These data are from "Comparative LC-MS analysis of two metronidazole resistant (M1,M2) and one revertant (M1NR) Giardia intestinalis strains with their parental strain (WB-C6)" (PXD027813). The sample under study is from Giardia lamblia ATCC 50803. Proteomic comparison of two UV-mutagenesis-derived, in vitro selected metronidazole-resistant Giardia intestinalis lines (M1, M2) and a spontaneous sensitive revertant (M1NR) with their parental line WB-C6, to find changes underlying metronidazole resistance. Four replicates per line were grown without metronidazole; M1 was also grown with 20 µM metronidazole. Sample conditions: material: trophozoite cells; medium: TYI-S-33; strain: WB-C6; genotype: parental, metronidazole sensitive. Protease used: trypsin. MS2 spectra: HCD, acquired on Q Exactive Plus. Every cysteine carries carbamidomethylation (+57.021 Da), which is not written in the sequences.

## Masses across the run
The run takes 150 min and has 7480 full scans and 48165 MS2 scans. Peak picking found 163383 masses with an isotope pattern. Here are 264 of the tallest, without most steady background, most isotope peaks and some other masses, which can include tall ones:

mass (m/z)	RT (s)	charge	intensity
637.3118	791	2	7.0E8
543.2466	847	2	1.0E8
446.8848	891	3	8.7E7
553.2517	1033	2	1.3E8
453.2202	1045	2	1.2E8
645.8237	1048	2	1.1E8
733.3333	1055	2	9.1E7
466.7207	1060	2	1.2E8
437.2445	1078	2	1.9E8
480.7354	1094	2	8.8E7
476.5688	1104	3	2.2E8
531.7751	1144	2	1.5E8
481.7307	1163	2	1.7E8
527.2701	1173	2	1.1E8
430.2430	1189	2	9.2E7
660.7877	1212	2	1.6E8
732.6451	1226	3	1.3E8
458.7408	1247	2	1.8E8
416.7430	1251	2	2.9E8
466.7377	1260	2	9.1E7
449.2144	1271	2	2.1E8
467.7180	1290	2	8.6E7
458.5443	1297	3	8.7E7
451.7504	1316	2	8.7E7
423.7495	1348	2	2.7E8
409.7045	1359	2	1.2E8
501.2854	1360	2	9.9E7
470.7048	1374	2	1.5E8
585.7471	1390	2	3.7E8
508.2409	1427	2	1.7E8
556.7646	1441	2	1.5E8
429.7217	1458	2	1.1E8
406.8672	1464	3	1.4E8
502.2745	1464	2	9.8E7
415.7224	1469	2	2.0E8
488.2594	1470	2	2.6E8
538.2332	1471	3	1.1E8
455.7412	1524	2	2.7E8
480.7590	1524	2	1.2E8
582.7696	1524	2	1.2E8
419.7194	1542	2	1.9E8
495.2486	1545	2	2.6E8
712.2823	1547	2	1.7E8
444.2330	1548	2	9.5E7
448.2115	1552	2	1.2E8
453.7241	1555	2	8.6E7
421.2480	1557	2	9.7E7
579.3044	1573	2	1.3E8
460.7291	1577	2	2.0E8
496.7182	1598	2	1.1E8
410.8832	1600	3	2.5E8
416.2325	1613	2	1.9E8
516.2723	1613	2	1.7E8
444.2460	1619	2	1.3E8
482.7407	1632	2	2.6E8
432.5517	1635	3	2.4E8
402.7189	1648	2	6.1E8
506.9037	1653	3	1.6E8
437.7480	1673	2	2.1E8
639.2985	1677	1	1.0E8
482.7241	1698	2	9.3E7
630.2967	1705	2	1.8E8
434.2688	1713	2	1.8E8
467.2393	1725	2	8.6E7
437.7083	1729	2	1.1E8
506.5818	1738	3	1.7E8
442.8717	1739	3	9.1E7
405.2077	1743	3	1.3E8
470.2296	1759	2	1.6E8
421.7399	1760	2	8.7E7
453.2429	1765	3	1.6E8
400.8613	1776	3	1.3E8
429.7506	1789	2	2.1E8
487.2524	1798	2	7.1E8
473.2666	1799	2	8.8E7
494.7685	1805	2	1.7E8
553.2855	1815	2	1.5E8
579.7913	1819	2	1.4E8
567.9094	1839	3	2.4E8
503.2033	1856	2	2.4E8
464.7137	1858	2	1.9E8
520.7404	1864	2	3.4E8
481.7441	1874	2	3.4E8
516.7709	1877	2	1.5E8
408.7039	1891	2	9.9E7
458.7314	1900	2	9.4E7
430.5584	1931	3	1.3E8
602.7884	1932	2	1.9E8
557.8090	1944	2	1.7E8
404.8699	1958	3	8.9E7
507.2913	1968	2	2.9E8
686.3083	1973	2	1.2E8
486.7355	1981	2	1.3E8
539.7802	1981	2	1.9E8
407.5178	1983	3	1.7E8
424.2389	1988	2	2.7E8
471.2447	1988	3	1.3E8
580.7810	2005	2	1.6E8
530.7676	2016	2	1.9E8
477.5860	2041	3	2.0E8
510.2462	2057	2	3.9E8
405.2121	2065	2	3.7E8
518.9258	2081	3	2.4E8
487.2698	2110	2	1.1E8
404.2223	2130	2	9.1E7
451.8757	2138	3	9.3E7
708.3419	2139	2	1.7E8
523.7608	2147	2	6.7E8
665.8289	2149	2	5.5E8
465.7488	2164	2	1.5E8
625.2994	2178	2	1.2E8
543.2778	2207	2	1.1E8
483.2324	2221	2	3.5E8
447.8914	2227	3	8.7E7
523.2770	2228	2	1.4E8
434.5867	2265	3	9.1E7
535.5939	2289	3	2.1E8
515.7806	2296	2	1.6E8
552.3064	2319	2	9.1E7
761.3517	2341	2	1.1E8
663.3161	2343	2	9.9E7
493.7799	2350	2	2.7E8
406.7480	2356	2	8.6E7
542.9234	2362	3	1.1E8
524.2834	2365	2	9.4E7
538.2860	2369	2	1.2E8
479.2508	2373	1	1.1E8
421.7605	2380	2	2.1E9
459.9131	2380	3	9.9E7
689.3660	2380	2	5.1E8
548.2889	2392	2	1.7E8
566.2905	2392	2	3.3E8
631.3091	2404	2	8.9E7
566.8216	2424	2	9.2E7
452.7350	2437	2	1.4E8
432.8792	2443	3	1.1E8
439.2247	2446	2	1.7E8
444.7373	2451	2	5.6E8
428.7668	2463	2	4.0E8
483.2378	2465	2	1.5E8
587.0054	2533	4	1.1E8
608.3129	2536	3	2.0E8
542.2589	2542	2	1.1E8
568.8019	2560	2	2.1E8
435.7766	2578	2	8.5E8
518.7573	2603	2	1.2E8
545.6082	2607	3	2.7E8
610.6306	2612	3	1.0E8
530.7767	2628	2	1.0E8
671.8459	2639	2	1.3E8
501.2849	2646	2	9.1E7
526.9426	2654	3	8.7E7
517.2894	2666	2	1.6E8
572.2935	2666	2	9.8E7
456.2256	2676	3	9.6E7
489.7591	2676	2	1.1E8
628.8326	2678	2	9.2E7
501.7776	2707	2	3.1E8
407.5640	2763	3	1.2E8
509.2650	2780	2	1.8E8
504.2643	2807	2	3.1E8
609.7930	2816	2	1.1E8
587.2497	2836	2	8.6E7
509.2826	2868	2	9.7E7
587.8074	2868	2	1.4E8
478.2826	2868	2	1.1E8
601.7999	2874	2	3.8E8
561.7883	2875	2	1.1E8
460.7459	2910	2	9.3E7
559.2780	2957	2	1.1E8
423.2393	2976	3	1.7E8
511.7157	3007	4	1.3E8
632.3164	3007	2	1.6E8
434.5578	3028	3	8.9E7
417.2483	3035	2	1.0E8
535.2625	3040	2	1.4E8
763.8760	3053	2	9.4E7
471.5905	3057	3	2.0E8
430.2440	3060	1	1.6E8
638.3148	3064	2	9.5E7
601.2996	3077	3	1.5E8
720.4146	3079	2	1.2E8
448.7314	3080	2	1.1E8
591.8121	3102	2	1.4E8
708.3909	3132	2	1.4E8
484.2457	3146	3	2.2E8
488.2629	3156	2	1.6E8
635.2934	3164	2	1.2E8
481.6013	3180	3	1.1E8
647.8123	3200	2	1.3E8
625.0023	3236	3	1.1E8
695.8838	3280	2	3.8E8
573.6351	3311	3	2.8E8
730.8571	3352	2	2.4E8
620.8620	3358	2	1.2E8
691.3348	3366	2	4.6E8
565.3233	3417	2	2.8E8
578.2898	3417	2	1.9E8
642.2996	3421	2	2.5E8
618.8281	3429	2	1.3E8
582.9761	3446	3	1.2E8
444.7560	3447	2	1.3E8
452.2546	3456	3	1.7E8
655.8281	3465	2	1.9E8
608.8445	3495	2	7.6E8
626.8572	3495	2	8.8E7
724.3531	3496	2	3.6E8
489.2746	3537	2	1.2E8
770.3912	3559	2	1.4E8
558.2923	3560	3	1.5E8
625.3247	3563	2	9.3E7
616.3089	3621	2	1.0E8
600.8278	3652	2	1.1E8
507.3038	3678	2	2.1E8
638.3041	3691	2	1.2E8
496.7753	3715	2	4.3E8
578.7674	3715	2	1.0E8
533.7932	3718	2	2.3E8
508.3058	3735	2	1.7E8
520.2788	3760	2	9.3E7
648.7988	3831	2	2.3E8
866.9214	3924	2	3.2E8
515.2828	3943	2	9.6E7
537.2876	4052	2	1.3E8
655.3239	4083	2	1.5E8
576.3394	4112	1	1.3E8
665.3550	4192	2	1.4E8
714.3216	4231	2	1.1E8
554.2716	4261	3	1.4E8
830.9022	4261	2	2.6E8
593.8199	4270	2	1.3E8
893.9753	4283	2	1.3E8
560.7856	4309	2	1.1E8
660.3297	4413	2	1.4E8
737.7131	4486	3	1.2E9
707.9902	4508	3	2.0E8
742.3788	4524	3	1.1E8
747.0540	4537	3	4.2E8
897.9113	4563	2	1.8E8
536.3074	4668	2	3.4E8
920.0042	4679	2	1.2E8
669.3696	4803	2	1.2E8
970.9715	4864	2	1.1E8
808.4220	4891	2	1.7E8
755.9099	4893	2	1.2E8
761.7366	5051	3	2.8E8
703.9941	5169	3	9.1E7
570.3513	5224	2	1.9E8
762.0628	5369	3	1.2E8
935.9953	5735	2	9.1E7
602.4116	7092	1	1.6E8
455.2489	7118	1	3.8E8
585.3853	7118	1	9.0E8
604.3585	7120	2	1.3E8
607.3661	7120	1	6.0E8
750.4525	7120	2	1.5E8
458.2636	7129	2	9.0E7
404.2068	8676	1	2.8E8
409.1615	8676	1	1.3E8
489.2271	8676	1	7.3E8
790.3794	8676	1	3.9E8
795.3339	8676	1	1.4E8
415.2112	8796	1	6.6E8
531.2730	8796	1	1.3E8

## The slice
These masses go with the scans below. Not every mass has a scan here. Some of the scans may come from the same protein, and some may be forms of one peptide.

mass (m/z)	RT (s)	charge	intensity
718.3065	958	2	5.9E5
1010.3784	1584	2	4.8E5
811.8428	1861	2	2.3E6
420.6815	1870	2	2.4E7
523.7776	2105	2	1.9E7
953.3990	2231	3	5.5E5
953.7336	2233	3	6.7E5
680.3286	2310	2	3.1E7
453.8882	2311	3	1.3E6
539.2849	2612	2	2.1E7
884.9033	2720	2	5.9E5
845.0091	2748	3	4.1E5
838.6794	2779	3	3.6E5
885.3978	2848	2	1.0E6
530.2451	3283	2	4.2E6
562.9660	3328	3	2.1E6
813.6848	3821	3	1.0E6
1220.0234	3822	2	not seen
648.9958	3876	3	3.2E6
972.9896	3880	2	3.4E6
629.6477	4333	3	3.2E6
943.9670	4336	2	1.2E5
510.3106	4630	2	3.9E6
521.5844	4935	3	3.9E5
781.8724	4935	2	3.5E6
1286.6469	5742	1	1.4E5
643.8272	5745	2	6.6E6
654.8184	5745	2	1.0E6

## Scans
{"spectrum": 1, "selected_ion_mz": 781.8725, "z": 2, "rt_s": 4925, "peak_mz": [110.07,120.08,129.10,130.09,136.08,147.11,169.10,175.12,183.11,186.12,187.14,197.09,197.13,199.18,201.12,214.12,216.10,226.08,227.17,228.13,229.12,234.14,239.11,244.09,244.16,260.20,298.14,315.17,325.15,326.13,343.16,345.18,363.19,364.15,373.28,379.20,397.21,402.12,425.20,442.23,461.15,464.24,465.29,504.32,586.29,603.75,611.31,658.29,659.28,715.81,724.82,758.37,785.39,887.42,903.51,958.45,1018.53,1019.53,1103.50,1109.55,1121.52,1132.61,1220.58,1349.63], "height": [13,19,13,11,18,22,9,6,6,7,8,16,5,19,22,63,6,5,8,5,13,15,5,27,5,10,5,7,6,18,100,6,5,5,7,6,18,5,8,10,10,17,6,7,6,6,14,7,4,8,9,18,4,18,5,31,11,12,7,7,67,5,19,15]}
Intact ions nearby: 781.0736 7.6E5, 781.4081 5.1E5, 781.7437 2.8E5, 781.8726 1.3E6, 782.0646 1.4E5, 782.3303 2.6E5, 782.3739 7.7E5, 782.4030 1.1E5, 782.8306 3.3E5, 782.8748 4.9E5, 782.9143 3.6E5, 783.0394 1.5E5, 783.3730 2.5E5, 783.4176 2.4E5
Suggested sequence: VNEVYAEFFTESK, probability 0.99
Source protein: Translation initiation inhibitor (GL50803_00480, A8BH09)
Peak annotations:
| m/z | ion |
|---|---|
| 147.11 | y1 |
| 234.14 | y2 |
| 363.19 | y3 |
| 464.24 | y4 |
| 611.31 | y5 |
| 758.37 | y6 |
| 887.42 | y7 |
| 958.45 | y8 |
| 1121.52 | y9 |
| 1220.58 | y10 |
| 1349.63 | y11 |
| 214.12 | b2 |
| 343.16 | b3 |
| 442.23 | b4 |
| 129.10 | y1-H2O |
| 130.09 | y1-NH3 |
| 345.18 | y3-H2O |
| 1103.50 | y9-H2O |
| 197.09 | b2-NH3 |
| 325.15 | b3-H2O |
| 326.13 | b3-NH3 |
| 425.20 | b4-NH3 |
| 186.12 | a2 |
| 315.17 | a3 |
| 201.12 | internal EV-CO |
| 216.10 | internal NE-CO |
| 226.08 | internal NE-H2O |
| 229.12 | internal EV |
| 244.09 | internal NE |
| 364.15 | internal YAE |
| 120.08 | Imm-F |
| 136.08 | Imm-Y |

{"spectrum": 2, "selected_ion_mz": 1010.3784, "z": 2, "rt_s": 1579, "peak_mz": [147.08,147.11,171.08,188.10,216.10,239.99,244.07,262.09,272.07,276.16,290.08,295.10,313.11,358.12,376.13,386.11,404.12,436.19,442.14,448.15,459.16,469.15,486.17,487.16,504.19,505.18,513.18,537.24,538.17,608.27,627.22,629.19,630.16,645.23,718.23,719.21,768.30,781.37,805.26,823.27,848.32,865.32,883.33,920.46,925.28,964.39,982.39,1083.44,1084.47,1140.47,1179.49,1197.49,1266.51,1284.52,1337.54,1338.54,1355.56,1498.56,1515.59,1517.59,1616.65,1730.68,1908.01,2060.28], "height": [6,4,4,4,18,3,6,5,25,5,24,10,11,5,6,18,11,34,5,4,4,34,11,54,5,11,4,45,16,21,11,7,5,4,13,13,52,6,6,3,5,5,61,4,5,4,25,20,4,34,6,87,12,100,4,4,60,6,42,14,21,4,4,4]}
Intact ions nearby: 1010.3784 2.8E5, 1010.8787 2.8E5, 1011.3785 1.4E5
Suggested sequence: ECNTCASGGTVDCATCEK, probability 0.99
Source protein: VSP (GL50803_00111933, A8BUU6)
Peak annotations:
| m/z | ion |
|---|---|
| 147.11 | y1 |
| 276.16 | y2 |
| 436.19 | y3 |
| 537.24 | y4 |
| 608.27 | y5 |
| 768.30 | y6 |
| 883.33 | y7 |
| 982.39 | y8 |
| 1083.44 | y9 |
| 1140.47 | y10 |
| 1197.49 | y11 |
| 1284.52 | y12 |
| 1355.56 | y13 |
| 1515.59 | y14 |
| 1616.65 | y15 |
| 1730.68 | y16 |
| 290.08 | b2 |
| 404.12 | b3 |
| 505.18 | b4 |
| 823.27 | b7 |
| 865.32 | y7-H2O |
| 964.39 | y8-H2O |
| 1179.49 | y11-H2O |
| 1266.51 | y12-H2O |
| 1337.54 | y13-H2O |
| 1338.54 | y13-NH3 |
| 1498.56 | y14-NH3 |
| 272.07 | b2-H2O |
| 386.11 | b3-H2O |
| 487.16 | b4-H2O |
| 718.23 | b6-H2O |
| 719.21 | b6-NH3 |
| 805.26 | b7-H2O |
| 262.09 | a2 |
| 376.13 | a3 |
| 188.10 | internal NT-CO |
| 216.10 | internal NT |
| 448.15 | internal DCAT |

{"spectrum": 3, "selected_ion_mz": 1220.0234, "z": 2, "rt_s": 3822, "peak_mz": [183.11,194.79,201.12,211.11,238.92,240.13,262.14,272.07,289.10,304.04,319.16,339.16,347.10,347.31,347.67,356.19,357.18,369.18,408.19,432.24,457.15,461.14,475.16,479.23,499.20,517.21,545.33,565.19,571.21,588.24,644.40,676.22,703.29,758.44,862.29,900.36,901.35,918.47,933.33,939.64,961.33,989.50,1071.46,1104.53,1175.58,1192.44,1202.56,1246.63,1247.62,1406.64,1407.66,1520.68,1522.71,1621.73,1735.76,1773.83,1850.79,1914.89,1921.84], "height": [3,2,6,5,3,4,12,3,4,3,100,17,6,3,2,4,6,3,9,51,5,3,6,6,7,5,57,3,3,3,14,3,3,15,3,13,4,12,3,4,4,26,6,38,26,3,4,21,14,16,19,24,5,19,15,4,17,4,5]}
Suggested sequence: EVQCADNTNCAADACNVLIGDK with an M+1 precursor, probability 0.99
Source protein: VSP (GL50803_00111933, A8BUU6)
Peak annotations:
| m/z | ion |
|---|---|
| 262.14 | y2 |
| 319.16 | y3 |
| 432.24 | y4 |
| 545.33 | y5 |
| 644.40 | y6 |
| 758.44 | y7 |
| 918.47 | y8 |
| 989.50 | y9 |
| 1104.53 | y10 |
| 1175.58 | y11 |
| 1406.64 | y13 |
| 1520.68 | y14 |
| 1621.73 | y15 |
| 1735.76 | y16 |
| 1850.79 | y17 |
| 1921.84 | y18 |
| 357.18 | b3 |
| 517.21 | b4 |
| 588.24 | b5 |
| 1192.44 | b10 |
| 211.11 | b2-H2O |
| 339.16 | b3-H2O |
| 499.20 | b4-H2O |
| 571.21 | b5-NH3 |
| 900.36 | b8-H2O |
| 901.35 | b8-NH3 |
| 201.12 | a2 |
| 289.10 | internal QC |
| 347.10 | internal CAD |
| 461.14 | internal CADN |
| 475.16 | internal QCAD |

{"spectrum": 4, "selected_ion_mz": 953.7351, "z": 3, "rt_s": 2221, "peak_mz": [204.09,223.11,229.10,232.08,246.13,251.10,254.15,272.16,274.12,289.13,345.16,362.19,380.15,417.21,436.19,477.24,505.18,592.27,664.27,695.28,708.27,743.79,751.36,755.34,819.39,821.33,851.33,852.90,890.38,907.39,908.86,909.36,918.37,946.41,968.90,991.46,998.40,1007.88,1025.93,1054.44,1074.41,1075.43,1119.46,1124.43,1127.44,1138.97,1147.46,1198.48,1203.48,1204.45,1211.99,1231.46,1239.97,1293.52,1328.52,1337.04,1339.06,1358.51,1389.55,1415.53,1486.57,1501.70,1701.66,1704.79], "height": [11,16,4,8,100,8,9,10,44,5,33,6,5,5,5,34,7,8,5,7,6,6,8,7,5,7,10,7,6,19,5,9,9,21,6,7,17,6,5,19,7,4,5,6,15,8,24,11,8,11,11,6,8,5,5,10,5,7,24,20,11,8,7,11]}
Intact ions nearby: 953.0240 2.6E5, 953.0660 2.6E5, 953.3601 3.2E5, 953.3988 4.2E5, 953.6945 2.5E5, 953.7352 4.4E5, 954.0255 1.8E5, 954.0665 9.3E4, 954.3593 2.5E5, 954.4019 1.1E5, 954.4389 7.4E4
Suggested sequence: ALSYEGEGNTGTCKPGCEPNANNCEK with an M+2 precursor, probability 0.99
Source protein: VSP (GL50803_00111933, A8BUU6)
Peak annotations:
| m/z | ion |
|---|---|
| 436.19 | y3 |
| 664.27 | y5 |
| 946.41 | y8 |
| 1075.43 | y9 |
| 1389.55 | y12 |
| 695.28 | y12²⁺ |
| 918.37 | y16²⁺ |
| 968.90 | y17²⁺ |
| 1025.93 | y18²⁺ |
| 1054.44 | y19²⁺ |
| 1147.46 | y21²⁺ |
| 1211.99 | y22²⁺ |
| 1293.52 | y23²⁺ |
| 1337.04 | y24²⁺ |
| 272.16 | b3 |
| 909.36 | y16-H2O²⁺ |
| 1138.97 | y21-NH3²⁺ |
| 1203.48 | y22-NH3²⁺ |
| 1328.52 | y24-NH3²⁺ |
| 254.15 | b3-H2O |
| 417.21 | b4-H2O |
| 380.15 | internal SYE |

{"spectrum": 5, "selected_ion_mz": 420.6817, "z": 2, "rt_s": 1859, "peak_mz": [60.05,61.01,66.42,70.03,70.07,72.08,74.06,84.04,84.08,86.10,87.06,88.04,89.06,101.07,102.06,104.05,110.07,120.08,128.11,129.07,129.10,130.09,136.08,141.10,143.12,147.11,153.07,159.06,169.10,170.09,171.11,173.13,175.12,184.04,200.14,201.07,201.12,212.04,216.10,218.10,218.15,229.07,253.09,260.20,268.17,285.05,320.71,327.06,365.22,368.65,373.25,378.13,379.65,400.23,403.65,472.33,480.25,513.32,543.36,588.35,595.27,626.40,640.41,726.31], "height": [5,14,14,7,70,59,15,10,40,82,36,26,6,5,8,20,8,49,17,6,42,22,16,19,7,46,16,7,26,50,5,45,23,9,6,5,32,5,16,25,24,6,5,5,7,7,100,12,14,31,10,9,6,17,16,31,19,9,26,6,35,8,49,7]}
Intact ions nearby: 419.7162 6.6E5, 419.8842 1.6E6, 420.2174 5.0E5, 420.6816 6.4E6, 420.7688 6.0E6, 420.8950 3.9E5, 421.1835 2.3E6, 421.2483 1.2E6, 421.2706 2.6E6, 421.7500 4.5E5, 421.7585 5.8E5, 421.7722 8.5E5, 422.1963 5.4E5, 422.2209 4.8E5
Suggested sequence: NMDDFAK, probability 0.99
Source protein: Translation initiation inhibitor (GL50803_00480, A8BH09)
Peak annotations:
| m/z | ion |
|---|---|
| 147.11 | y1 |
| 218.15 | y2 |
| 365.22 | y3 |
| 480.25 | y4 |
| 595.27 | y5 |
| 726.31 | y6 |
| 129.10 | y1-H2O |
| 130.09 | y1-NH3 |
| 200.14 | y2-H2O |
| 201.12 | y2-NH3 |
| 229.07 | b2-NH3 |
| 87.06 | a1 |
| 218.10 | a2 |
| 378.13 | internal DDF |
| 84.08 | Imm-K-NH3 |
| 88.04 | Imm-D |
| 104.05 | Imm-M |
| 120.08 | Imm-F |

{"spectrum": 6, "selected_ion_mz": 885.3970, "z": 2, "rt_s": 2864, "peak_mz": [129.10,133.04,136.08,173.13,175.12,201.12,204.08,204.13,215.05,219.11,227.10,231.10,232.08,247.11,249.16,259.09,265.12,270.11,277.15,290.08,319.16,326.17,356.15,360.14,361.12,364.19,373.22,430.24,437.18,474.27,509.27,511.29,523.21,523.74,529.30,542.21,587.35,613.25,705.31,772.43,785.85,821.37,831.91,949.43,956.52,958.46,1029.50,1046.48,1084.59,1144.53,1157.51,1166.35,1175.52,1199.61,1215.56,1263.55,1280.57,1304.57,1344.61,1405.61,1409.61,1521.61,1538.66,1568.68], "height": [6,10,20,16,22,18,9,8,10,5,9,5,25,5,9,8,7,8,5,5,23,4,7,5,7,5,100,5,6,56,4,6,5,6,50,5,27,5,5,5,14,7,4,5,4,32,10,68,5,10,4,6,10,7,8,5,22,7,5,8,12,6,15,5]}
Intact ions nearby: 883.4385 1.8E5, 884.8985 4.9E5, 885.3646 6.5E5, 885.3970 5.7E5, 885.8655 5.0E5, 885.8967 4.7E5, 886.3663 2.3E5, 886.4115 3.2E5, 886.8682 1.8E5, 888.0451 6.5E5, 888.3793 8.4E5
Suggested sequence: LYCSQCDAGSVPIN(deam)GK, probability 0.70
Source protein: VSP (GL50803_00111933, A8BUU6), if the peptide is right
Peak annotations:
| m/z | ion |
|---|---|
| 204.13 | y2 |
| 319.16 | y3 |
| 529.30 | y5 |
| 772.43 | y8 |
| 277.15 | b2 |
| 437.18 | b3 |
| 129.10 | y1-H2O |
| 249.16 | a2 |
| 133.04 | Imm-C(cam) |
| 136.08 | Imm-Y |

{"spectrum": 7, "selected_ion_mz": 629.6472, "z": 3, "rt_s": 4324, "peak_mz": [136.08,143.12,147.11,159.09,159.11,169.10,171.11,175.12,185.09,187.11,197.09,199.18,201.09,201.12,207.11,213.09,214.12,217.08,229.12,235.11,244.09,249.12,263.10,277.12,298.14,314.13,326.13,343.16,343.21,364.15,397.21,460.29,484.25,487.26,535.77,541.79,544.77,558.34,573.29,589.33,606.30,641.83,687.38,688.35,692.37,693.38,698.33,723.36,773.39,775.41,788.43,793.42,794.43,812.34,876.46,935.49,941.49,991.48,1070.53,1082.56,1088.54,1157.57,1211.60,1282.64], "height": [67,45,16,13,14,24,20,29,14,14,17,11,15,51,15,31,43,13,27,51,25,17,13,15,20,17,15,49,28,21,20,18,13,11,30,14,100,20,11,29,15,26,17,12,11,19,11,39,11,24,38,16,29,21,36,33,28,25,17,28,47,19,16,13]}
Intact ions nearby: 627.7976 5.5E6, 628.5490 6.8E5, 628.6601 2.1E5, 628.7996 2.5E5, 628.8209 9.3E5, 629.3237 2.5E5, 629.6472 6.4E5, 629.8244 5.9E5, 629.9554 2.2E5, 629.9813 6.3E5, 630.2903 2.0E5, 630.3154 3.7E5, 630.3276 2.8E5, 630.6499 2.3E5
Against scan 1, the neutral mass is about 324.19 Da heavier. The peaks in common include that scan's b2 and b3. Moved by the same mass: that scan's y2 to 558.34 (y5 here), y3 to 687.38 (y6 here), y4 to 788.43 (y7 here), y5 to 935.49 (y8 here), y6 to 1082.56 (y9 here).
Suggested sequence: VNEVYAEFFTESKPAR, probability 0.99
Source protein: Translation initiation inhibitor (GL50803_00480, A8BH09)
Peak annotations:
| m/z | ion |
|---|---|
| 175.12 | y1 |
| 343.21 | y3 |
| 558.34 | y5 |
| 687.38 | y6 |
| 788.43 | y7 |
| 935.49 | y8 |
| 1082.56 | y9 |
| 541.79 | y9²⁺ |
| 1211.60 | y10 |
| 606.30 | y10²⁺ |
| 1282.64 | y11 |
| 641.83 | y11²⁺ |
| 723.36 | y12²⁺ |
| 214.12 | b2 |
| 343.16 | b3 |
| 197.09 | b2-NH3 |
| 326.13 | b3-NH3 |
| 364.15 | internal YAE |
| 136.08 | Imm-Y |

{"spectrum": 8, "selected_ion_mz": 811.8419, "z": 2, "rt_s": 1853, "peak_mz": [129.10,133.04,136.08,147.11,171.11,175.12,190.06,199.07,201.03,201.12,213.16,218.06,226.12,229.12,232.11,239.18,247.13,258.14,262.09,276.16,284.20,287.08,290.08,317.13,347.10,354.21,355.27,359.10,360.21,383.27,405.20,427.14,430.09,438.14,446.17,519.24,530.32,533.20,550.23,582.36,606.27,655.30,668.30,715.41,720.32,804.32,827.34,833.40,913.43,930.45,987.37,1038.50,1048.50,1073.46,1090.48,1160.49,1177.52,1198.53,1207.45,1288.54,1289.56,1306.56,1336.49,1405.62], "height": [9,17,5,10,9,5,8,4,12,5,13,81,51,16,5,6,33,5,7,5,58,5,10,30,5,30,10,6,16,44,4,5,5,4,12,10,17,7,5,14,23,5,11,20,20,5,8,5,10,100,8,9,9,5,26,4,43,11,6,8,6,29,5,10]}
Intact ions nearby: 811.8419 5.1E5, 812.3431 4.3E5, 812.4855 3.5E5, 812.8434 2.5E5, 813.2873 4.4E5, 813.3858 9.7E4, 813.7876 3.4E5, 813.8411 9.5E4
Suggested sequence: GCVESCPLNSNEEK, probability 0.99
Source protein: VSP (GL50803_00111933, A8BUU6)
Peak annotations:
| m/z | ion |
|---|---|
| 147.11 | y1 |
| 276.16 | y2 |
| 405.20 | y3 |
| 519.24 | y4 |
| 606.27 | y5 |
| 720.32 | y6 |
| 833.40 | y7 |
| 930.45 | y8 |
| 1090.48 | y9 |
| 1177.52 | y10 |
| 1306.56 | y11 |
| 1405.62 | y12 |
| 218.06 | b2 |
| 317.13 | b3 |
| 446.17 | b4 |
| 533.20 | b5 |
| 129.10 | y1-H2O |
| 258.14 | y2-H2O |
| 913.43 | y8-NH3 |
| 1073.46 | y9-NH3 |
| 1160.49 | y10-NH3 |
| 1288.54 | y11-H2O |
| 190.06 | a2 |
| 201.12 | internal VE-CO |
| 229.12 | internal VE |
| 655.30 | internal PLNSNE |
| 133.04 | Imm-C(cam) |

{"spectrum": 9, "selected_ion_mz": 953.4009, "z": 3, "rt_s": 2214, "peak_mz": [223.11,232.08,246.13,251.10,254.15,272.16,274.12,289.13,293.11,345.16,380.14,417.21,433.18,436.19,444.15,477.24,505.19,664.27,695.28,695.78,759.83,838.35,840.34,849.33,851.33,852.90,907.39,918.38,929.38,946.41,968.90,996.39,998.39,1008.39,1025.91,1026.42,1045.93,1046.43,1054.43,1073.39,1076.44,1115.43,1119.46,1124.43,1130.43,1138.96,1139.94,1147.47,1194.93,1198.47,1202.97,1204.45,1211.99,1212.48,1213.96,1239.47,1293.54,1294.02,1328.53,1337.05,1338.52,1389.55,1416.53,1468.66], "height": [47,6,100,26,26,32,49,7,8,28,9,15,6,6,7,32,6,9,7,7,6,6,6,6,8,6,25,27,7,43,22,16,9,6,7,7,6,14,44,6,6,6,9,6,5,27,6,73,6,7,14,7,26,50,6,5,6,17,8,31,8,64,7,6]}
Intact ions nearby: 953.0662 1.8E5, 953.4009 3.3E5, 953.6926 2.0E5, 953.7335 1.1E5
Suggested sequence: ALSYEGEGNTGTCKPGCEPNANNCEK with an M+1 precursor, probability 0.90
Source protein: VSP (GL50803_00111933, A8BUU6)
Peak annotations:
| m/z | ion |
|---|---|
| 436.19 | y3 |
| 664.27 | y5 |
| 946.41 | y8 |
| 1389.55 | y12 |
| 695.28 | y12²⁺ |
| 918.38 | y16²⁺ |
| 968.90 | y17²⁺ |
| 1025.91 | y18²⁺ |
| 1054.43 | y19²⁺ |
| 1147.47 | y21²⁺ |
| 1211.99 | y22²⁺ |
| 1293.54 | y23²⁺ |
| 1337.05 | y24²⁺ |
| 272.16 | b3 |
| 1468.66 | b14 |
| 929.38 | y8-NH3 |
| 1045.93 | y19-NH3²⁺ |
| 1138.96 | y21-NH3²⁺ |
| 1328.53 | y24-NH3²⁺ |
| 254.15 | b3-H2O |
| 417.21 | b4-H2O |
| 1202.97 | b23-NH3²⁺ |
| 223.11 | internal SY-CO |
| 251.10 | internal SY |
| 289.13 | internal CK |
| 293.11 | internal YE |
| 380.14 | internal SYE |
| 444.15 | internal PGCE |
| 695.78 | y12²⁺ 13C |
| 1046.43 | y19-NH3²⁺ 13C |

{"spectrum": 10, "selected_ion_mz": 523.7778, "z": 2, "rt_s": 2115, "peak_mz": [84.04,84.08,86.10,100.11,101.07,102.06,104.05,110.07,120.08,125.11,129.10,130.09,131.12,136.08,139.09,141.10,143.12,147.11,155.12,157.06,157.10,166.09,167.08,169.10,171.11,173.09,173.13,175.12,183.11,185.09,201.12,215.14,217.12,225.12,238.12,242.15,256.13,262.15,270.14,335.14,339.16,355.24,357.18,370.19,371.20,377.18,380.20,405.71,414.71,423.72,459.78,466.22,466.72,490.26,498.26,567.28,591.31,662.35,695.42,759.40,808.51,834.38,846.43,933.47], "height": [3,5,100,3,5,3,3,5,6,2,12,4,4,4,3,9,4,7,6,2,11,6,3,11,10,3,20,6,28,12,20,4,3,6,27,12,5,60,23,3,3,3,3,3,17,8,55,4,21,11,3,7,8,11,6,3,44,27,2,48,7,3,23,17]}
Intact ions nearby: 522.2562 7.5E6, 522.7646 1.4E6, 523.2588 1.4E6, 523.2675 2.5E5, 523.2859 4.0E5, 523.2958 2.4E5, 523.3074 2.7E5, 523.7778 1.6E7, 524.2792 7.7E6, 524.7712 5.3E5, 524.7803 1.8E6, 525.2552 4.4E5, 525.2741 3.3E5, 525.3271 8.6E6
Suggested sequence: LTDQVSQQK, probability 0.40
Source protein: Uncharacterized protein (GL50803_006605, A8BPS8), if the peptide is right
Peak annotations:
| m/z | ion |
|---|---|
| 147.11 | y1 |
| 490.26 | y4 |
| 933.47 | y8 |
| 215.14 | b2 |
| 129.10 | y1-H2O |
| 130.09 | y1-NH3 |
| 84.04 | Imm-Q-NH3 |
| 84.08 | Imm-K-NH3 |
| 86.10 | Imm-L/I |
| 101.07 | Imm-Q |

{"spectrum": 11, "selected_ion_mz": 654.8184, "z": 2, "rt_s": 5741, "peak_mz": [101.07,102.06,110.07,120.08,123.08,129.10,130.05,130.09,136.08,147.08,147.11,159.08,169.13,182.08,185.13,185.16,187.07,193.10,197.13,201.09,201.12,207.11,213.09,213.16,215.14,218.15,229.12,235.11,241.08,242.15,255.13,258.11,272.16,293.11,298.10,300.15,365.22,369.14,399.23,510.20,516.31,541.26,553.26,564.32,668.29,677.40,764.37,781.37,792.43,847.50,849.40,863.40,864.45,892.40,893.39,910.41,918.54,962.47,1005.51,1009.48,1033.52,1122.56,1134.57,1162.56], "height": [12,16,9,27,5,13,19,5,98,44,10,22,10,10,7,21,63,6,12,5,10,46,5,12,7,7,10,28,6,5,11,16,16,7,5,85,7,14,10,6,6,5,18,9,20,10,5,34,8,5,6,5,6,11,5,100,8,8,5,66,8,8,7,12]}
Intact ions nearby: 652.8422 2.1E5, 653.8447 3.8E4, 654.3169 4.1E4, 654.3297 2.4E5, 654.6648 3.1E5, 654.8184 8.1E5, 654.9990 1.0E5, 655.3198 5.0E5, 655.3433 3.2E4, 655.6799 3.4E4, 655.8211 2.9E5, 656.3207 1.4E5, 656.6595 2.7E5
Suggested sequence: DALVEIDAIAEQ, carrying a sodium ion in place of a proton (+21.982 Da) at an undetermined site, probability 0.90
Source protein: Translation initiation inhibitor (GL50803_00480, A8BH09)
Peak annotations:
| m/z | ion |
|---|---|
| 147.08 | y1 |
| 668.29 | y6 |
| 781.37 | y7 |
| 910.41 | y8 |
| 1009.48 | y9 |
| 1122.56 | y10 |
| 187.07 | b2 |
| 300.15 | b3 |
| 399.23 | b4 |
| 849.40 | b8 |
| 962.47 | b9 |
| 1033.52 | b10 |
| 1162.56 | b11 |
| 130.05 | y1-NH3 |
| 258.11 | y2-H2O |
| 892.40 | y8-H2O |
| 893.39 | y8-NH3 |
| 159.08 | a2 |
| 272.16 | a3 |
| 185.13 | internal AL |
| 185.16 | internal LV-CO |
| 201.09 | internal AE |
| 201.12 | internal VE-CO |
| 213.16 | internal LV |
| 229.12 | internal VE |
| 101.07 | Imm-Q |
| 102.06 | Imm-E |

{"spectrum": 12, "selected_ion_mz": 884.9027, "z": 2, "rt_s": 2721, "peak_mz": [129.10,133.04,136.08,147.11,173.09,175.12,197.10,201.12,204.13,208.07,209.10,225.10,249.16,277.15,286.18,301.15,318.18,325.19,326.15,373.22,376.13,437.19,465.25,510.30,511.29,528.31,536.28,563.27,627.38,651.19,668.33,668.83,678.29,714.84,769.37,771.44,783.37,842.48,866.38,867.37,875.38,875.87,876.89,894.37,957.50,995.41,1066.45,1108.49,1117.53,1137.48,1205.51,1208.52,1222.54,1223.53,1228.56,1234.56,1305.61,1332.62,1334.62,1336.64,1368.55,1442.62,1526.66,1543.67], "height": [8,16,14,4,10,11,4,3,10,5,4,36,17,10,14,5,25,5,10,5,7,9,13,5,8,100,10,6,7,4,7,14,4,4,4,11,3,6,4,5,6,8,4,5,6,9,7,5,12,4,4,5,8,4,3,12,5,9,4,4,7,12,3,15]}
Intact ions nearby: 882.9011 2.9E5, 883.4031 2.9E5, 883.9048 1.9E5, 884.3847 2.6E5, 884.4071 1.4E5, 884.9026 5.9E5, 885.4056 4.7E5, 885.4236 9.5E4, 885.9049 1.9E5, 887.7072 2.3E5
Suggested sequence: LYCSQCDAGSVPINGK, probability 0.99
Source protein: VSP (GL50803_00111933, A8BUU6)
Peak annotations:
| m/z | ion |
|---|---|
| 147.11 | y1 |
| 204.13 | y2 |
| 318.18 | y3 |
| 528.31 | y5 |
| 627.38 | y6 |
| 771.44 | y8 |
| 842.48 | y9 |
| 957.50 | y10 |
| 1117.53 | y11 |
| 1332.62 | y13 |
| 277.15 | b2 |
| 437.19 | b3 |
| 129.10 | y1-H2O |
| 301.15 | y3-NH3 |
| 511.29 | y5-NH3 |
| 1228.56 | y12-NH3 |
| 249.16 | a2 |
| 325.19 | internal PIN |
| 376.13 | internal CSQ |
| 133.04 | Imm-C(cam) |
| 136.08 | Imm-Y |

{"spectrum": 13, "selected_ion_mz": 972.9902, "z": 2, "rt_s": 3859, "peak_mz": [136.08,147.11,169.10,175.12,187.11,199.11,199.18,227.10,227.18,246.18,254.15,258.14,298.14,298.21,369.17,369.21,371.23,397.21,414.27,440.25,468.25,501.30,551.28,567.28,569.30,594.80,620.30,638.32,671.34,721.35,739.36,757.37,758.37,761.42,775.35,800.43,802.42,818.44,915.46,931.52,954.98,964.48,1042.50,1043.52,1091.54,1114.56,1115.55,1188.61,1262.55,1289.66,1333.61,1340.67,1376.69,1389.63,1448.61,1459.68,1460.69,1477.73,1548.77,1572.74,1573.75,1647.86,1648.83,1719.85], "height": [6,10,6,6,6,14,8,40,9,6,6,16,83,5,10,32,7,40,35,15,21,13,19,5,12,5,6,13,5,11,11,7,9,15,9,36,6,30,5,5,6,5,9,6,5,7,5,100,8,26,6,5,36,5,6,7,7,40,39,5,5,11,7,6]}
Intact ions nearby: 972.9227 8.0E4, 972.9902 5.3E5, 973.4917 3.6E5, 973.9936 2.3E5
Suggested sequence: PEAVATSTPCLGPYSPAVK, probability 0.99
Source protein: Translation initiation inhibitor (GL50803_00480, A8BH09)
Peak annotations:
| m/z | ion |
|---|---|
| 147.11 | y1 |
| 246.18 | y2 |
| 414.27 | y4 |
| 501.30 | y5 |
| 761.42 | y7 |
| 818.44 | y8 |
| 931.52 | y9 |
| 1091.54 | y10 |
| 1188.61 | y11 |
| 594.80 | y11²⁺ |
| 1289.66 | y12 |
| 1376.69 | y13 |
| 1477.73 | y14 |
| 739.36 | y14²⁺ |
| 1548.77 | y15 |
| 1647.86 | y16 |
| 227.10 | b2 |
| 298.14 | b3 |
| 397.21 | b4 |
| 468.25 | b5 |
| 569.30 | b6 |
| 757.37 | b8 |
| 800.43 | y8-H2O |
| 915.46 | y18-H2O²⁺ |
| 551.28 | b6-H2O |
| 638.32 | b7-H2O |
| 199.11 | a2 |
| 369.21 | a4 |
| 440.25 | a5 |
| 964.48 | precursor-NH3²⁺ |
| 169.10 | internal PA |
| 136.08 | Imm-Y |

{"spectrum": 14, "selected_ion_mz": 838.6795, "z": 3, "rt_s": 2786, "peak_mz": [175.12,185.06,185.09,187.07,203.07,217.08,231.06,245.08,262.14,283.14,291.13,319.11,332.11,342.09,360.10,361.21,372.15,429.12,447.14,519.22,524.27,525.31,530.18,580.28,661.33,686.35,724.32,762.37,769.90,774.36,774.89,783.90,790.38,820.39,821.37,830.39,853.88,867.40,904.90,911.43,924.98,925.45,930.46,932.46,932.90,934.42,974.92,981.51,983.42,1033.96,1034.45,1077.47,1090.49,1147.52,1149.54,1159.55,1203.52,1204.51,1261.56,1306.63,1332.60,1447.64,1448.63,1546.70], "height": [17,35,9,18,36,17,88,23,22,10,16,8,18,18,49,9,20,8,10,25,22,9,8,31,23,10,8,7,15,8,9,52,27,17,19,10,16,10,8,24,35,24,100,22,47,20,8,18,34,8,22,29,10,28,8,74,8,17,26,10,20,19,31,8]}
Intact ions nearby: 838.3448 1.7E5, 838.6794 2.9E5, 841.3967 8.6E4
Suggested sequence: DDESTTGTCVDANGCPATHYVDK with an M+1 precursor, probability 0.99
Source protein: VSP (GL50803_00111933, A8BUU6)
Peak annotations:
| m/z | ion |
|---|---|
| 262.14 | y2 |
| 361.21 | y3 |
| 524.27 | y4 |
| 661.33 | y5 |
| 762.37 | y6 |
| 930.46 | y8 |
| 1090.49 | y9 |
| 1147.52 | y10 |
| 1261.56 | y11 |
| 1332.60 | y12 |
| 1447.64 | y13 |
| 724.32 | y13²⁺ |
| 1546.70 | y14 |
| 853.88 | y15²⁺ |
| 932.90 | y17²⁺ |
| 983.42 | y18²⁺ |
| 1033.96 | y19²⁺ |
| 1077.47 | y20²⁺ |
| 231.06 | b2 |
| 360.10 | b3 |
| 447.14 | b4 |
| 974.92 | y18-NH3²⁺ |
| 342.09 | b3-H2O |
| 429.12 | b4-H2O |
| 530.18 | b5-H2O |
| 203.07 | a2 |
| 332.11 | a3 |
| 187.07 | internal DA |
| 217.08 | internal ES |
| 245.08 | internal DE |
| 319.11 | internal GTC |
| 1448.63 | y13 13C |

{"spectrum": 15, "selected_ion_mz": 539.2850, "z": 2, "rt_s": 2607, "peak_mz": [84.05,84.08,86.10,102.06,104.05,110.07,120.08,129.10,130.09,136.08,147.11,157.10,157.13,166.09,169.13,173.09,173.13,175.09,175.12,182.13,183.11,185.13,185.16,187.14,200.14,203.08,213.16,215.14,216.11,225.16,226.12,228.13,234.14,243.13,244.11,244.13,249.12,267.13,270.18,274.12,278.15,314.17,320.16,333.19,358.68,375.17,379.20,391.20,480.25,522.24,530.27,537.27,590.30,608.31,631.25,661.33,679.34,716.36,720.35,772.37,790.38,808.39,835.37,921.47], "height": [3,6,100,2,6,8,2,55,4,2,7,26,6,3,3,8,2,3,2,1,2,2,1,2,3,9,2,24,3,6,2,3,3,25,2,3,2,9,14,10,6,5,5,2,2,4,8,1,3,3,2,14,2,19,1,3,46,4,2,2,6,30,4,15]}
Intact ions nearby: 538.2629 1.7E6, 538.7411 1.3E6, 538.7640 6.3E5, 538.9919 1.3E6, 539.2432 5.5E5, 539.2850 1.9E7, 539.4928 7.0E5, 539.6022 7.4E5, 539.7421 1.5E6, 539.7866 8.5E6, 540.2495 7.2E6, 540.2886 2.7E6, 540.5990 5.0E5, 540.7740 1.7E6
Suggested sequence: GVLEAAGTTMK, probability 0.99
Source protein: Translation initiation inhibitor (GL50803_00480, A8BH09)
Peak annotations:
| m/z | ion |
|---|---|
| 147.11 | y1 |
| 278.15 | y2 |
| 379.20 | y3 |
| 480.25 | y4 |
| 537.27 | y5 |
| 608.31 | y6 |
| 679.34 | y7 |
| 808.39 | y8 |
| 921.47 | y9 |
| 157.10 | b2 |
| 270.18 | b3 |
| 130.09 | y1-NH3 |
| 590.30 | y6-H2O |
| 661.33 | y7-H2O |
| 790.38 | y8-H2O |
| 129.10 | a2 |
| 530.27 | precursor-H2O²⁺ |
| 185.16 | internal VL-CO |
| 213.16 | internal VL |
| 215.14 | internal LE-CO |
| 243.13 | internal LE |
| 314.17 | internal LEA |
| 84.05 | Imm-E-H2O |
| 84.08 | Imm-K-NH3 |
| 86.10 | Imm-L/I |
| 102.06 | Imm-E |
| 104.05 | Imm-M |

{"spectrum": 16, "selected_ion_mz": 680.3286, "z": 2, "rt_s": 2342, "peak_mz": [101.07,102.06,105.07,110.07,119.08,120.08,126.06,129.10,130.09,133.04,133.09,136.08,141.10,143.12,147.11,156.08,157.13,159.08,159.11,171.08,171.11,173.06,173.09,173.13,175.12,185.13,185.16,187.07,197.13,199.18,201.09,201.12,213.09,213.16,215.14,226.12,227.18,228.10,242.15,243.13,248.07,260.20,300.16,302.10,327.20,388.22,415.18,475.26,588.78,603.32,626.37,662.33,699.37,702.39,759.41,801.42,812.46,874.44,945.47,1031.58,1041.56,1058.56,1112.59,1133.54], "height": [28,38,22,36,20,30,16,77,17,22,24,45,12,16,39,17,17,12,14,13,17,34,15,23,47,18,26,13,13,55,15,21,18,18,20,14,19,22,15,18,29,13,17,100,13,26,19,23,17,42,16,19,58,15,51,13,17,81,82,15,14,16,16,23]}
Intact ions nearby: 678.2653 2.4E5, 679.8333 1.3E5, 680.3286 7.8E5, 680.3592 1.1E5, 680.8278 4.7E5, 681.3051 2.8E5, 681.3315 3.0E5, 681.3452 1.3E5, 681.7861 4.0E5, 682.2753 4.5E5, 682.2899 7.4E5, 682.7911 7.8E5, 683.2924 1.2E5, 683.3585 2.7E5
Suggested sequence: DGELADGVQAQTR, probability 0.99
Source protein: Translation initiation inhibitor (GL50803_00480, A8BH09)
Peak annotations:
| m/z | ion |
|---|---|
| 175.12 | y1 |
| 475.26 | y4 |
| 603.32 | y5 |
| 702.39 | y6 |
| 759.41 | y7 |
| 874.44 | y8 |
| 945.47 | y9 |
| 1058.56 | y10 |
| 173.06 | b2 |
| 302.10 | b3 |
| 415.18 | b4 |
| 300.16 | internal GEL |
| 101.07 | Imm-Q |
| 102.06 | Imm-E |

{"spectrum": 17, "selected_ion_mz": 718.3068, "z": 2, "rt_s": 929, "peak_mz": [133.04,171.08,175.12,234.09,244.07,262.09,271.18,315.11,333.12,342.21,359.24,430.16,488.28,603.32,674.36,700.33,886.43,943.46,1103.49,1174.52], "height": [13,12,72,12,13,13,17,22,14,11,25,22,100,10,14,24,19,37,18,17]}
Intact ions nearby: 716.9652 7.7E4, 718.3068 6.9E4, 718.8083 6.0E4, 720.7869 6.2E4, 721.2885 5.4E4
Suggested sequence: CTACGPDAQQTAR, probability 0.99
Source protein: VSP (GL50803_00111933, A8BUU6)
Peak annotations:
| m/z | ion |
|---|---|
| 175.12 | y1 |
| 603.32 | y5 |
| 674.36 | y6 |
| 886.43 | y8 |
| 943.46 | y9 |
| 1103.49 | y10 |
| 1174.52 | y11 |
| 262.09 | b2 |
| 333.12 | b3 |
| 244.07 | b2-H2O |
| 315.11 | b3-H2O |
| 133.04 | a1 |
| 234.09 | a2 |

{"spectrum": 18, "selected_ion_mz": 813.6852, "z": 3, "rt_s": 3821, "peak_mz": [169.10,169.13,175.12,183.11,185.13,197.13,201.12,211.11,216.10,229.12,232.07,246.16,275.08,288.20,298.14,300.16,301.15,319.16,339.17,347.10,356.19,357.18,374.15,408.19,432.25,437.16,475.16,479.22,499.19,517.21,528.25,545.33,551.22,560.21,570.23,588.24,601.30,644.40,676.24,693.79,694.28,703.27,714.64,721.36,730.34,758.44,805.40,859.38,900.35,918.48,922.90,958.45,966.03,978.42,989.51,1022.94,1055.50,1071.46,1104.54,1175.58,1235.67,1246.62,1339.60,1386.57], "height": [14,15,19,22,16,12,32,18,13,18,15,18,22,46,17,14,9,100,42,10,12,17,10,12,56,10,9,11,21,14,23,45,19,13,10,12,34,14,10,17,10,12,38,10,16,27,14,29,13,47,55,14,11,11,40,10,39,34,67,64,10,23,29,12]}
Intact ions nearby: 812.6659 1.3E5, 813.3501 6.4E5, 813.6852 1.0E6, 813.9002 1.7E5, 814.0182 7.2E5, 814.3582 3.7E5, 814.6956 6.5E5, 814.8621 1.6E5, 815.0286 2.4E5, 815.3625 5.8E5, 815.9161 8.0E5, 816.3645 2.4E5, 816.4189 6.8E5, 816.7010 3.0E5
Suggested sequence: EVQCADNTNCAADACNVLIGDK with an M+1 precursor, probability 0.99
Source protein: VSP (GL50803_00111933, A8BUU6)
Peak annotations:
| m/z | ion |
|---|---|
| 319.16 | y3 |
| 432.25 | y4 |
| 545.33 | y5 |
| 644.40 | y6 |
| 758.44 | y7 |
| 918.48 | y8 |
| 989.51 | y9 |
| 1104.54 | y10 |
| 1175.58 | y11 |
| 1246.62 | y12 |
| 229.12 | b2 |
| 357.18 | b3 |
| 517.21 | b4 |
| 588.24 | b5 |
| 703.27 | b6 |
| 301.15 | y3-H2O |
| 859.38 | y16-H2O²⁺ |
| 211.11 | b2-H2O |
| 339.17 | b3-H2O |
| 499.19 | b4-H2O |
| 570.23 | b5-H2O |
| 900.35 | b8-H2O |
| 201.12 | a2 |
| 216.10 | internal NT |
| 232.07 | internal CA |
| 275.08 | internal NC |
| 347.10 | internal CAD |
| 374.15 | internal CNV |

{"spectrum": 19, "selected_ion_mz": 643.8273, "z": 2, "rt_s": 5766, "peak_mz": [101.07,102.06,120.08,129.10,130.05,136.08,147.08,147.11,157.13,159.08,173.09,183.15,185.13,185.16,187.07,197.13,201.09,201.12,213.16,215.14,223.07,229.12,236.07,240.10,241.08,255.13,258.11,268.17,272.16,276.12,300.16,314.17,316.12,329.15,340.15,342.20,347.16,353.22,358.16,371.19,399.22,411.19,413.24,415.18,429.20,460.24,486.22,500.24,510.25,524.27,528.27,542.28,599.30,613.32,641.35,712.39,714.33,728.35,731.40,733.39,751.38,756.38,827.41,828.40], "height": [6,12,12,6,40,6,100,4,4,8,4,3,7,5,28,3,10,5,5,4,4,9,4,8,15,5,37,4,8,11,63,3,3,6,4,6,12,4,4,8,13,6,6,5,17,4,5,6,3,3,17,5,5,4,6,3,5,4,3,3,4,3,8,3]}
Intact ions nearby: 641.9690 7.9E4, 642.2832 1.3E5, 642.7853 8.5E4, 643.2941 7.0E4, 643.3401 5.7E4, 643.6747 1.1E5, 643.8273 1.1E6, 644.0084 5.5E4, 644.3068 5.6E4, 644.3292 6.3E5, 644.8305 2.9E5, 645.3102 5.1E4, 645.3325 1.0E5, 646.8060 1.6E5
Relative to scan 11, the neutral mass is about 21.98 Da lighter. Recurring here: scan 11's b2, b3, b4 and y1. Moved by the same mass: that scan's b8 to 827.41.
Suggested sequence: DALVEIDAIAEQ, probability 0.99
Source protein: Translation initiation inhibitor (GL50803_00480, A8BH09)
Peak annotations:
| m/z | ion |
|---|---|
| 147.08 | y1 |
| 276.12 | y2 |
| 347.16 | y3 |
| 460.24 | y4 |
| 187.07 | b2 |
| 300.16 | b3 |
| 399.22 | b4 |
| 528.27 | b5 |
| 641.35 | b6 |
| 756.38 | b7 |
| 827.41 | b8 |
| 130.05 | y1-NH3 |
| 258.11 | y2-H2O |
| 329.15 | y3-H2O |
| 510.25 | b5-H2O |
| 159.08 | a2 |
| 272.16 | a3 |
| 157.13 | internal AL-CO |
| 173.09 | internal AE-CO |
| 185.13 | internal AL |
| 185.16 | internal LV-CO |
| 201.09 | internal AE |
| 201.12 | internal VE-CO |
| 213.16 | internal LV |
| 229.12 | internal VE |
| 340.15 | internal EID-H2O |
| 342.20 | internal LVE |
| 358.16 | internal EID |
| 371.19 | internal DAIA |
| 413.24 | internal ALVE |
| 429.20 | internal EIDA |
| 101.07 | Imm-Q |
| 102.06 | Imm-E |

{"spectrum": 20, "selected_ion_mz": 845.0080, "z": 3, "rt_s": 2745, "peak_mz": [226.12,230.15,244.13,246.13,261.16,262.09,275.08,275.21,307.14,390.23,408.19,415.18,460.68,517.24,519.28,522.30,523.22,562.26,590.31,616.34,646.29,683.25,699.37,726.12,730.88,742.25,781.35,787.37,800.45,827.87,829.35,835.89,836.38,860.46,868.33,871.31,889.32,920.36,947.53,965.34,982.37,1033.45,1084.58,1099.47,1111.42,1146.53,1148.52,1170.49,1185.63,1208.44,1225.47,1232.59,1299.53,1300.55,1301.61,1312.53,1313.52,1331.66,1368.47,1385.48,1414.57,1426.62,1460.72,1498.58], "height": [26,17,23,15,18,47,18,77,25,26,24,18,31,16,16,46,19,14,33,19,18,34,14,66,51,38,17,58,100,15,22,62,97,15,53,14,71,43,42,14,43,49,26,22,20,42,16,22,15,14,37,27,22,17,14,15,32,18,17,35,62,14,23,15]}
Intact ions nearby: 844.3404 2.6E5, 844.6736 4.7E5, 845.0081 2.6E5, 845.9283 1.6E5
Suggested sequence: KCEVENCLLCNENGQCDTCK with an M+2 precursor, probability 0.99
Source protein: VSP (GL50803_00111933, A8BUU6)
Peak annotations:
| m/z | ion |
|---|---|
| 307.14 | y2 |
| 408.19 | y3 |
| 523.22 | y4 |
| 683.25 | y5 |
| 868.33 | y7 |
| 982.37 | y8 |
| 1111.42 | y9 |
| 1225.47 | y10 |
| 1385.48 | y11 |
| 1498.58 | y12 |
| 517.24 | b4 |
| 646.29 | b5 |
| 920.36 | b7 |
| 460.68 | b7²⁺ |
| 1033.45 | b8 |
| 1146.53 | b9 |
| 965.34 | y8-NH3 |
| 1208.44 | y10-NH3 |
| 1368.47 | y11-NH3 |

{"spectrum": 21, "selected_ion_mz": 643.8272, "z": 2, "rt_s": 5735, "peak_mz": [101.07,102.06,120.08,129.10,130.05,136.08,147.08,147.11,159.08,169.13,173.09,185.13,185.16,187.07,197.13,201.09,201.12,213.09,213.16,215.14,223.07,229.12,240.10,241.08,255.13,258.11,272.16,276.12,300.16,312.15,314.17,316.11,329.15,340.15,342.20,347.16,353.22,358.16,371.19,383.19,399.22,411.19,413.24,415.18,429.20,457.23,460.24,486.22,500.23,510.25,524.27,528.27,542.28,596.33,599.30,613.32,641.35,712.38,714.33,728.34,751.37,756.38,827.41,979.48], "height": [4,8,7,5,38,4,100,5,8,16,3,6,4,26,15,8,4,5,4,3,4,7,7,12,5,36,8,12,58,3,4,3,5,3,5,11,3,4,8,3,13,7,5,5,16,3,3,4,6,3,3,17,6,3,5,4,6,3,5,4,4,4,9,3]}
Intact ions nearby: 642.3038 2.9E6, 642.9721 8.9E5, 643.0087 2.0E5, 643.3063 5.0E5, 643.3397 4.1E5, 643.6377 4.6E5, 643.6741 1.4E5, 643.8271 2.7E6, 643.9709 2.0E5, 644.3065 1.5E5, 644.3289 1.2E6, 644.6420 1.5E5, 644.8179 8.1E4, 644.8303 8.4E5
The same precursor as scan 19. Recurring here: scan 19's b5, b6, b7, b8, y1, y2, y3 and y4.
Suggested sequence: DALVEIDAIAEQ, probability 0.99
Source protein: Translation initiation inhibitor (GL50803_00480, A8BH09)
Peak annotations:
| m/z | ion |
|---|---|
| 147.08 | y1 |
| 276.12 | y2 |
| 347.16 | y3 |
| 460.24 | y4 |
| 187.07 | b2 |
| 300.16 | b3 |
| 399.22 | b4 |
| 528.27 | b5 |
| 641.35 | b6 |
| 756.38 | b7 |
| 827.41 | b8 |
| 130.05 | y1-NH3 |
| 258.11 | y2-H2O |
| 329.15 | y3-H2O |
| 510.25 | b5-H2O |
| 159.08 | a2 |
| 272.16 | a3 |
| 173.09 | internal AE-CO |
| 185.13 | internal AL |
| 185.16 | internal LV-CO |
| 201.09 | internal AE |
| 201.12 | internal VE-CO |
| 213.16 | internal LV |
| 229.12 | internal VE |
| 314.17 | internal IAE |
| 340.15 | internal EID-H2O |
| 342.20 | internal LVE |
| 358.16 | internal EID |
| 371.19 | internal DAIA |
| 413.24 | internal ALVE |
| 429.20 | internal EIDA |
| 457.23 | internal VEID |
| 101.07 | Imm-Q |
| 102.06 | Imm-E |

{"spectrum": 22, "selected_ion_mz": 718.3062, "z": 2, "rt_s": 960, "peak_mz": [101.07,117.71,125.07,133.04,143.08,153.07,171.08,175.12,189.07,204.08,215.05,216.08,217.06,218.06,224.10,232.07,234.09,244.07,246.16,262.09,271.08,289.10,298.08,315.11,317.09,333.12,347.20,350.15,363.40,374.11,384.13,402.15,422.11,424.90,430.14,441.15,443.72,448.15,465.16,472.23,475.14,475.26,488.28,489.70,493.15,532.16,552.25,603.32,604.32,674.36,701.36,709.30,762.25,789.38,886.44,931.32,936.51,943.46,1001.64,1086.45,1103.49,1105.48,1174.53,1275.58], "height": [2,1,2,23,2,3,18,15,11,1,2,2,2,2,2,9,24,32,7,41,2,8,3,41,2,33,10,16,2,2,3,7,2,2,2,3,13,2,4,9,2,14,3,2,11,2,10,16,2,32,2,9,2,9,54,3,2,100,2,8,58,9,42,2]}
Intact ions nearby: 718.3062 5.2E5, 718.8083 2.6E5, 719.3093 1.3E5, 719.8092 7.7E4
The same precursor as scan 17. The peaks in common include that scan's b3, y1, y5, y6, y8, y9, y10 and y11.
Suggested sequence: CTACGPDAQQTAR, probability 0.99
Source protein: VSP (GL50803_00111933, A8BUU6)
Peak annotations:
| m/z | ion |
|---|---|
| 175.12 | y1 |
| 246.16 | y2 |
| 347.20 | y3 |
| 475.26 | y4 |
| 603.32 | y5 |
| 674.36 | y6 |
| 789.38 | y7 |
| 886.44 | y8 |
| 443.72 | y8²⁺ |
| 943.46 | y9 |
| 472.23 | y9²⁺ |
| 1103.49 | y10 |
| 552.25 | y10²⁺ |
| 1174.53 | y11 |
| 1275.58 | y12 |
| 262.09 | b2 |
| 333.12 | b3 |
| 493.15 | b4 |
| 244.07 | b2-H2O |
| 315.11 | b3-H2O |
| 475.14 | b4-H2O |
| 532.16 | b5-H2O |
| 133.04 | a1 |
| 234.09 | a2 |
| 465.16 | a4 |
| 709.30 | precursor-H2O²⁺ |
| 204.08 | internal AC-CO |
| 218.06 | internal CG |
| 232.07 | internal AC |
| 289.10 | internal ACG |
| 430.14 | internal CGPD |
| 101.07 | Imm-Q |

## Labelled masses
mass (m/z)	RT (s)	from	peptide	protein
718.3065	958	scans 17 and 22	CTACGPDAQQTAR	VSP (A8BUU6)
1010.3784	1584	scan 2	ECNTCASGGTVDCATCEK	VSP (A8BUU6)
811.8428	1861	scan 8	GCVESCPLNSNEEK	VSP (A8BUU6)
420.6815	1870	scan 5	NMDDFAK	Translation initiation inhibitor (A8BH09)
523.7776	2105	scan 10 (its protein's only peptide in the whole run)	LTDQVSQQK (only a guess)	Uncharacterized protein (A8BPS8), if the peptide is right (rests on one peptide)
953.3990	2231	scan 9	ALSYEGEGNTGTCKPGCEPNANNCEK with an M+1 precursor	VSP (A8BUU6)
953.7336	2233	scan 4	ALSYEGEGNTGTCKPGCEPNANNCEK with an M+2 precursor	VSP (A8BUU6)
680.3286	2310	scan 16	DGELADGVQAQTR	Translation initiation inhibitor (A8BH09)
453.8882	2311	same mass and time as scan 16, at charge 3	DGELADGVQAQTR	Translation initiation inhibitor (A8BH09)
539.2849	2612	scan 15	GVLEAAGTTMK	Translation initiation inhibitor (A8BH09)
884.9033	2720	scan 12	LYCSQCDAGSVPINGK	VSP (A8BUU6)
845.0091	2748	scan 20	KCEVENCLLCNENGQCDTCK with an M+2 precursor	VSP (A8BUU6)
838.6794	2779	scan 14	DDESTTGTCVDANGCPATHYVDK with an M+1 precursor	VSP (A8BUU6)
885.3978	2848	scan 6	LYCSQCDAGSVPIN(deam)GK (uncertain)	VSP (A8BUU6), if the peptide is right
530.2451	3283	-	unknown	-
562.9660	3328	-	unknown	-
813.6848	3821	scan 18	EVQCADNTNCAADACNVLIGDK with an M+1 precursor	VSP (A8BUU6)
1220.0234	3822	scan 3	EVQCADNTNCAADACNVLIGDK with an M+1 precursor	VSP (A8BUU6)
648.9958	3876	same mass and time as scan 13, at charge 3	PEAVATSTPCLGPYSPAVK	Translation initiation inhibitor (A8BH09)
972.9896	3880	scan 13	PEAVATSTPCLGPYSPAVK	Translation initiation inhibitor (A8BH09)
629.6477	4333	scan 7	VNEVYAEFFTESKPAR	Translation initiation inhibitor (A8BH09)
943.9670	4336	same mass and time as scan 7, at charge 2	VNEVYAEFFTESKPAR	Translation initiation inhibitor (A8BH09)
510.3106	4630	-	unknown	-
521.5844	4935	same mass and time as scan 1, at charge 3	VNEVYAEFFTESK	Translation initiation inhibitor (A8BH09)
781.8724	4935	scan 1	VNEVYAEFFTESK	Translation initiation inhibitor (A8BH09)
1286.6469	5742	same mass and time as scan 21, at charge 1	DALVEIDAIAEQ	Translation initiation inhibitor (A8BH09)
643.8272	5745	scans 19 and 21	DALVEIDAIAEQ	Translation initiation inhibitor (A8BH09)
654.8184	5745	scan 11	DALVEIDAIAEQ, carrying a sodium ion in place of a proton (+21.982 Da) at an undetermined site	Translation initiation inhibitor (A8BH09)

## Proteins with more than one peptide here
- Scans 1, 5, 7, 11, 13, 15, 16, 19 and 21: 7 peptides of Translation initiation inhibitor (GL50803_00480, A8BH09). These scans cover residues 2-20, 35-47, 55-65, 76-98 and 109-120 of its 120 residues.
- Scans 2, 3, 4, 8, 9, 12, 14, 17, 18, 20 and 22: 8 peptides of VSP (GL50803_00111933, A8BUU6). These scans cover residues 26-63, 181-193, 256-278, 282-299, 321-334, 419-438 and 474-499 of its 741 residues. Scan 6 may belong here too.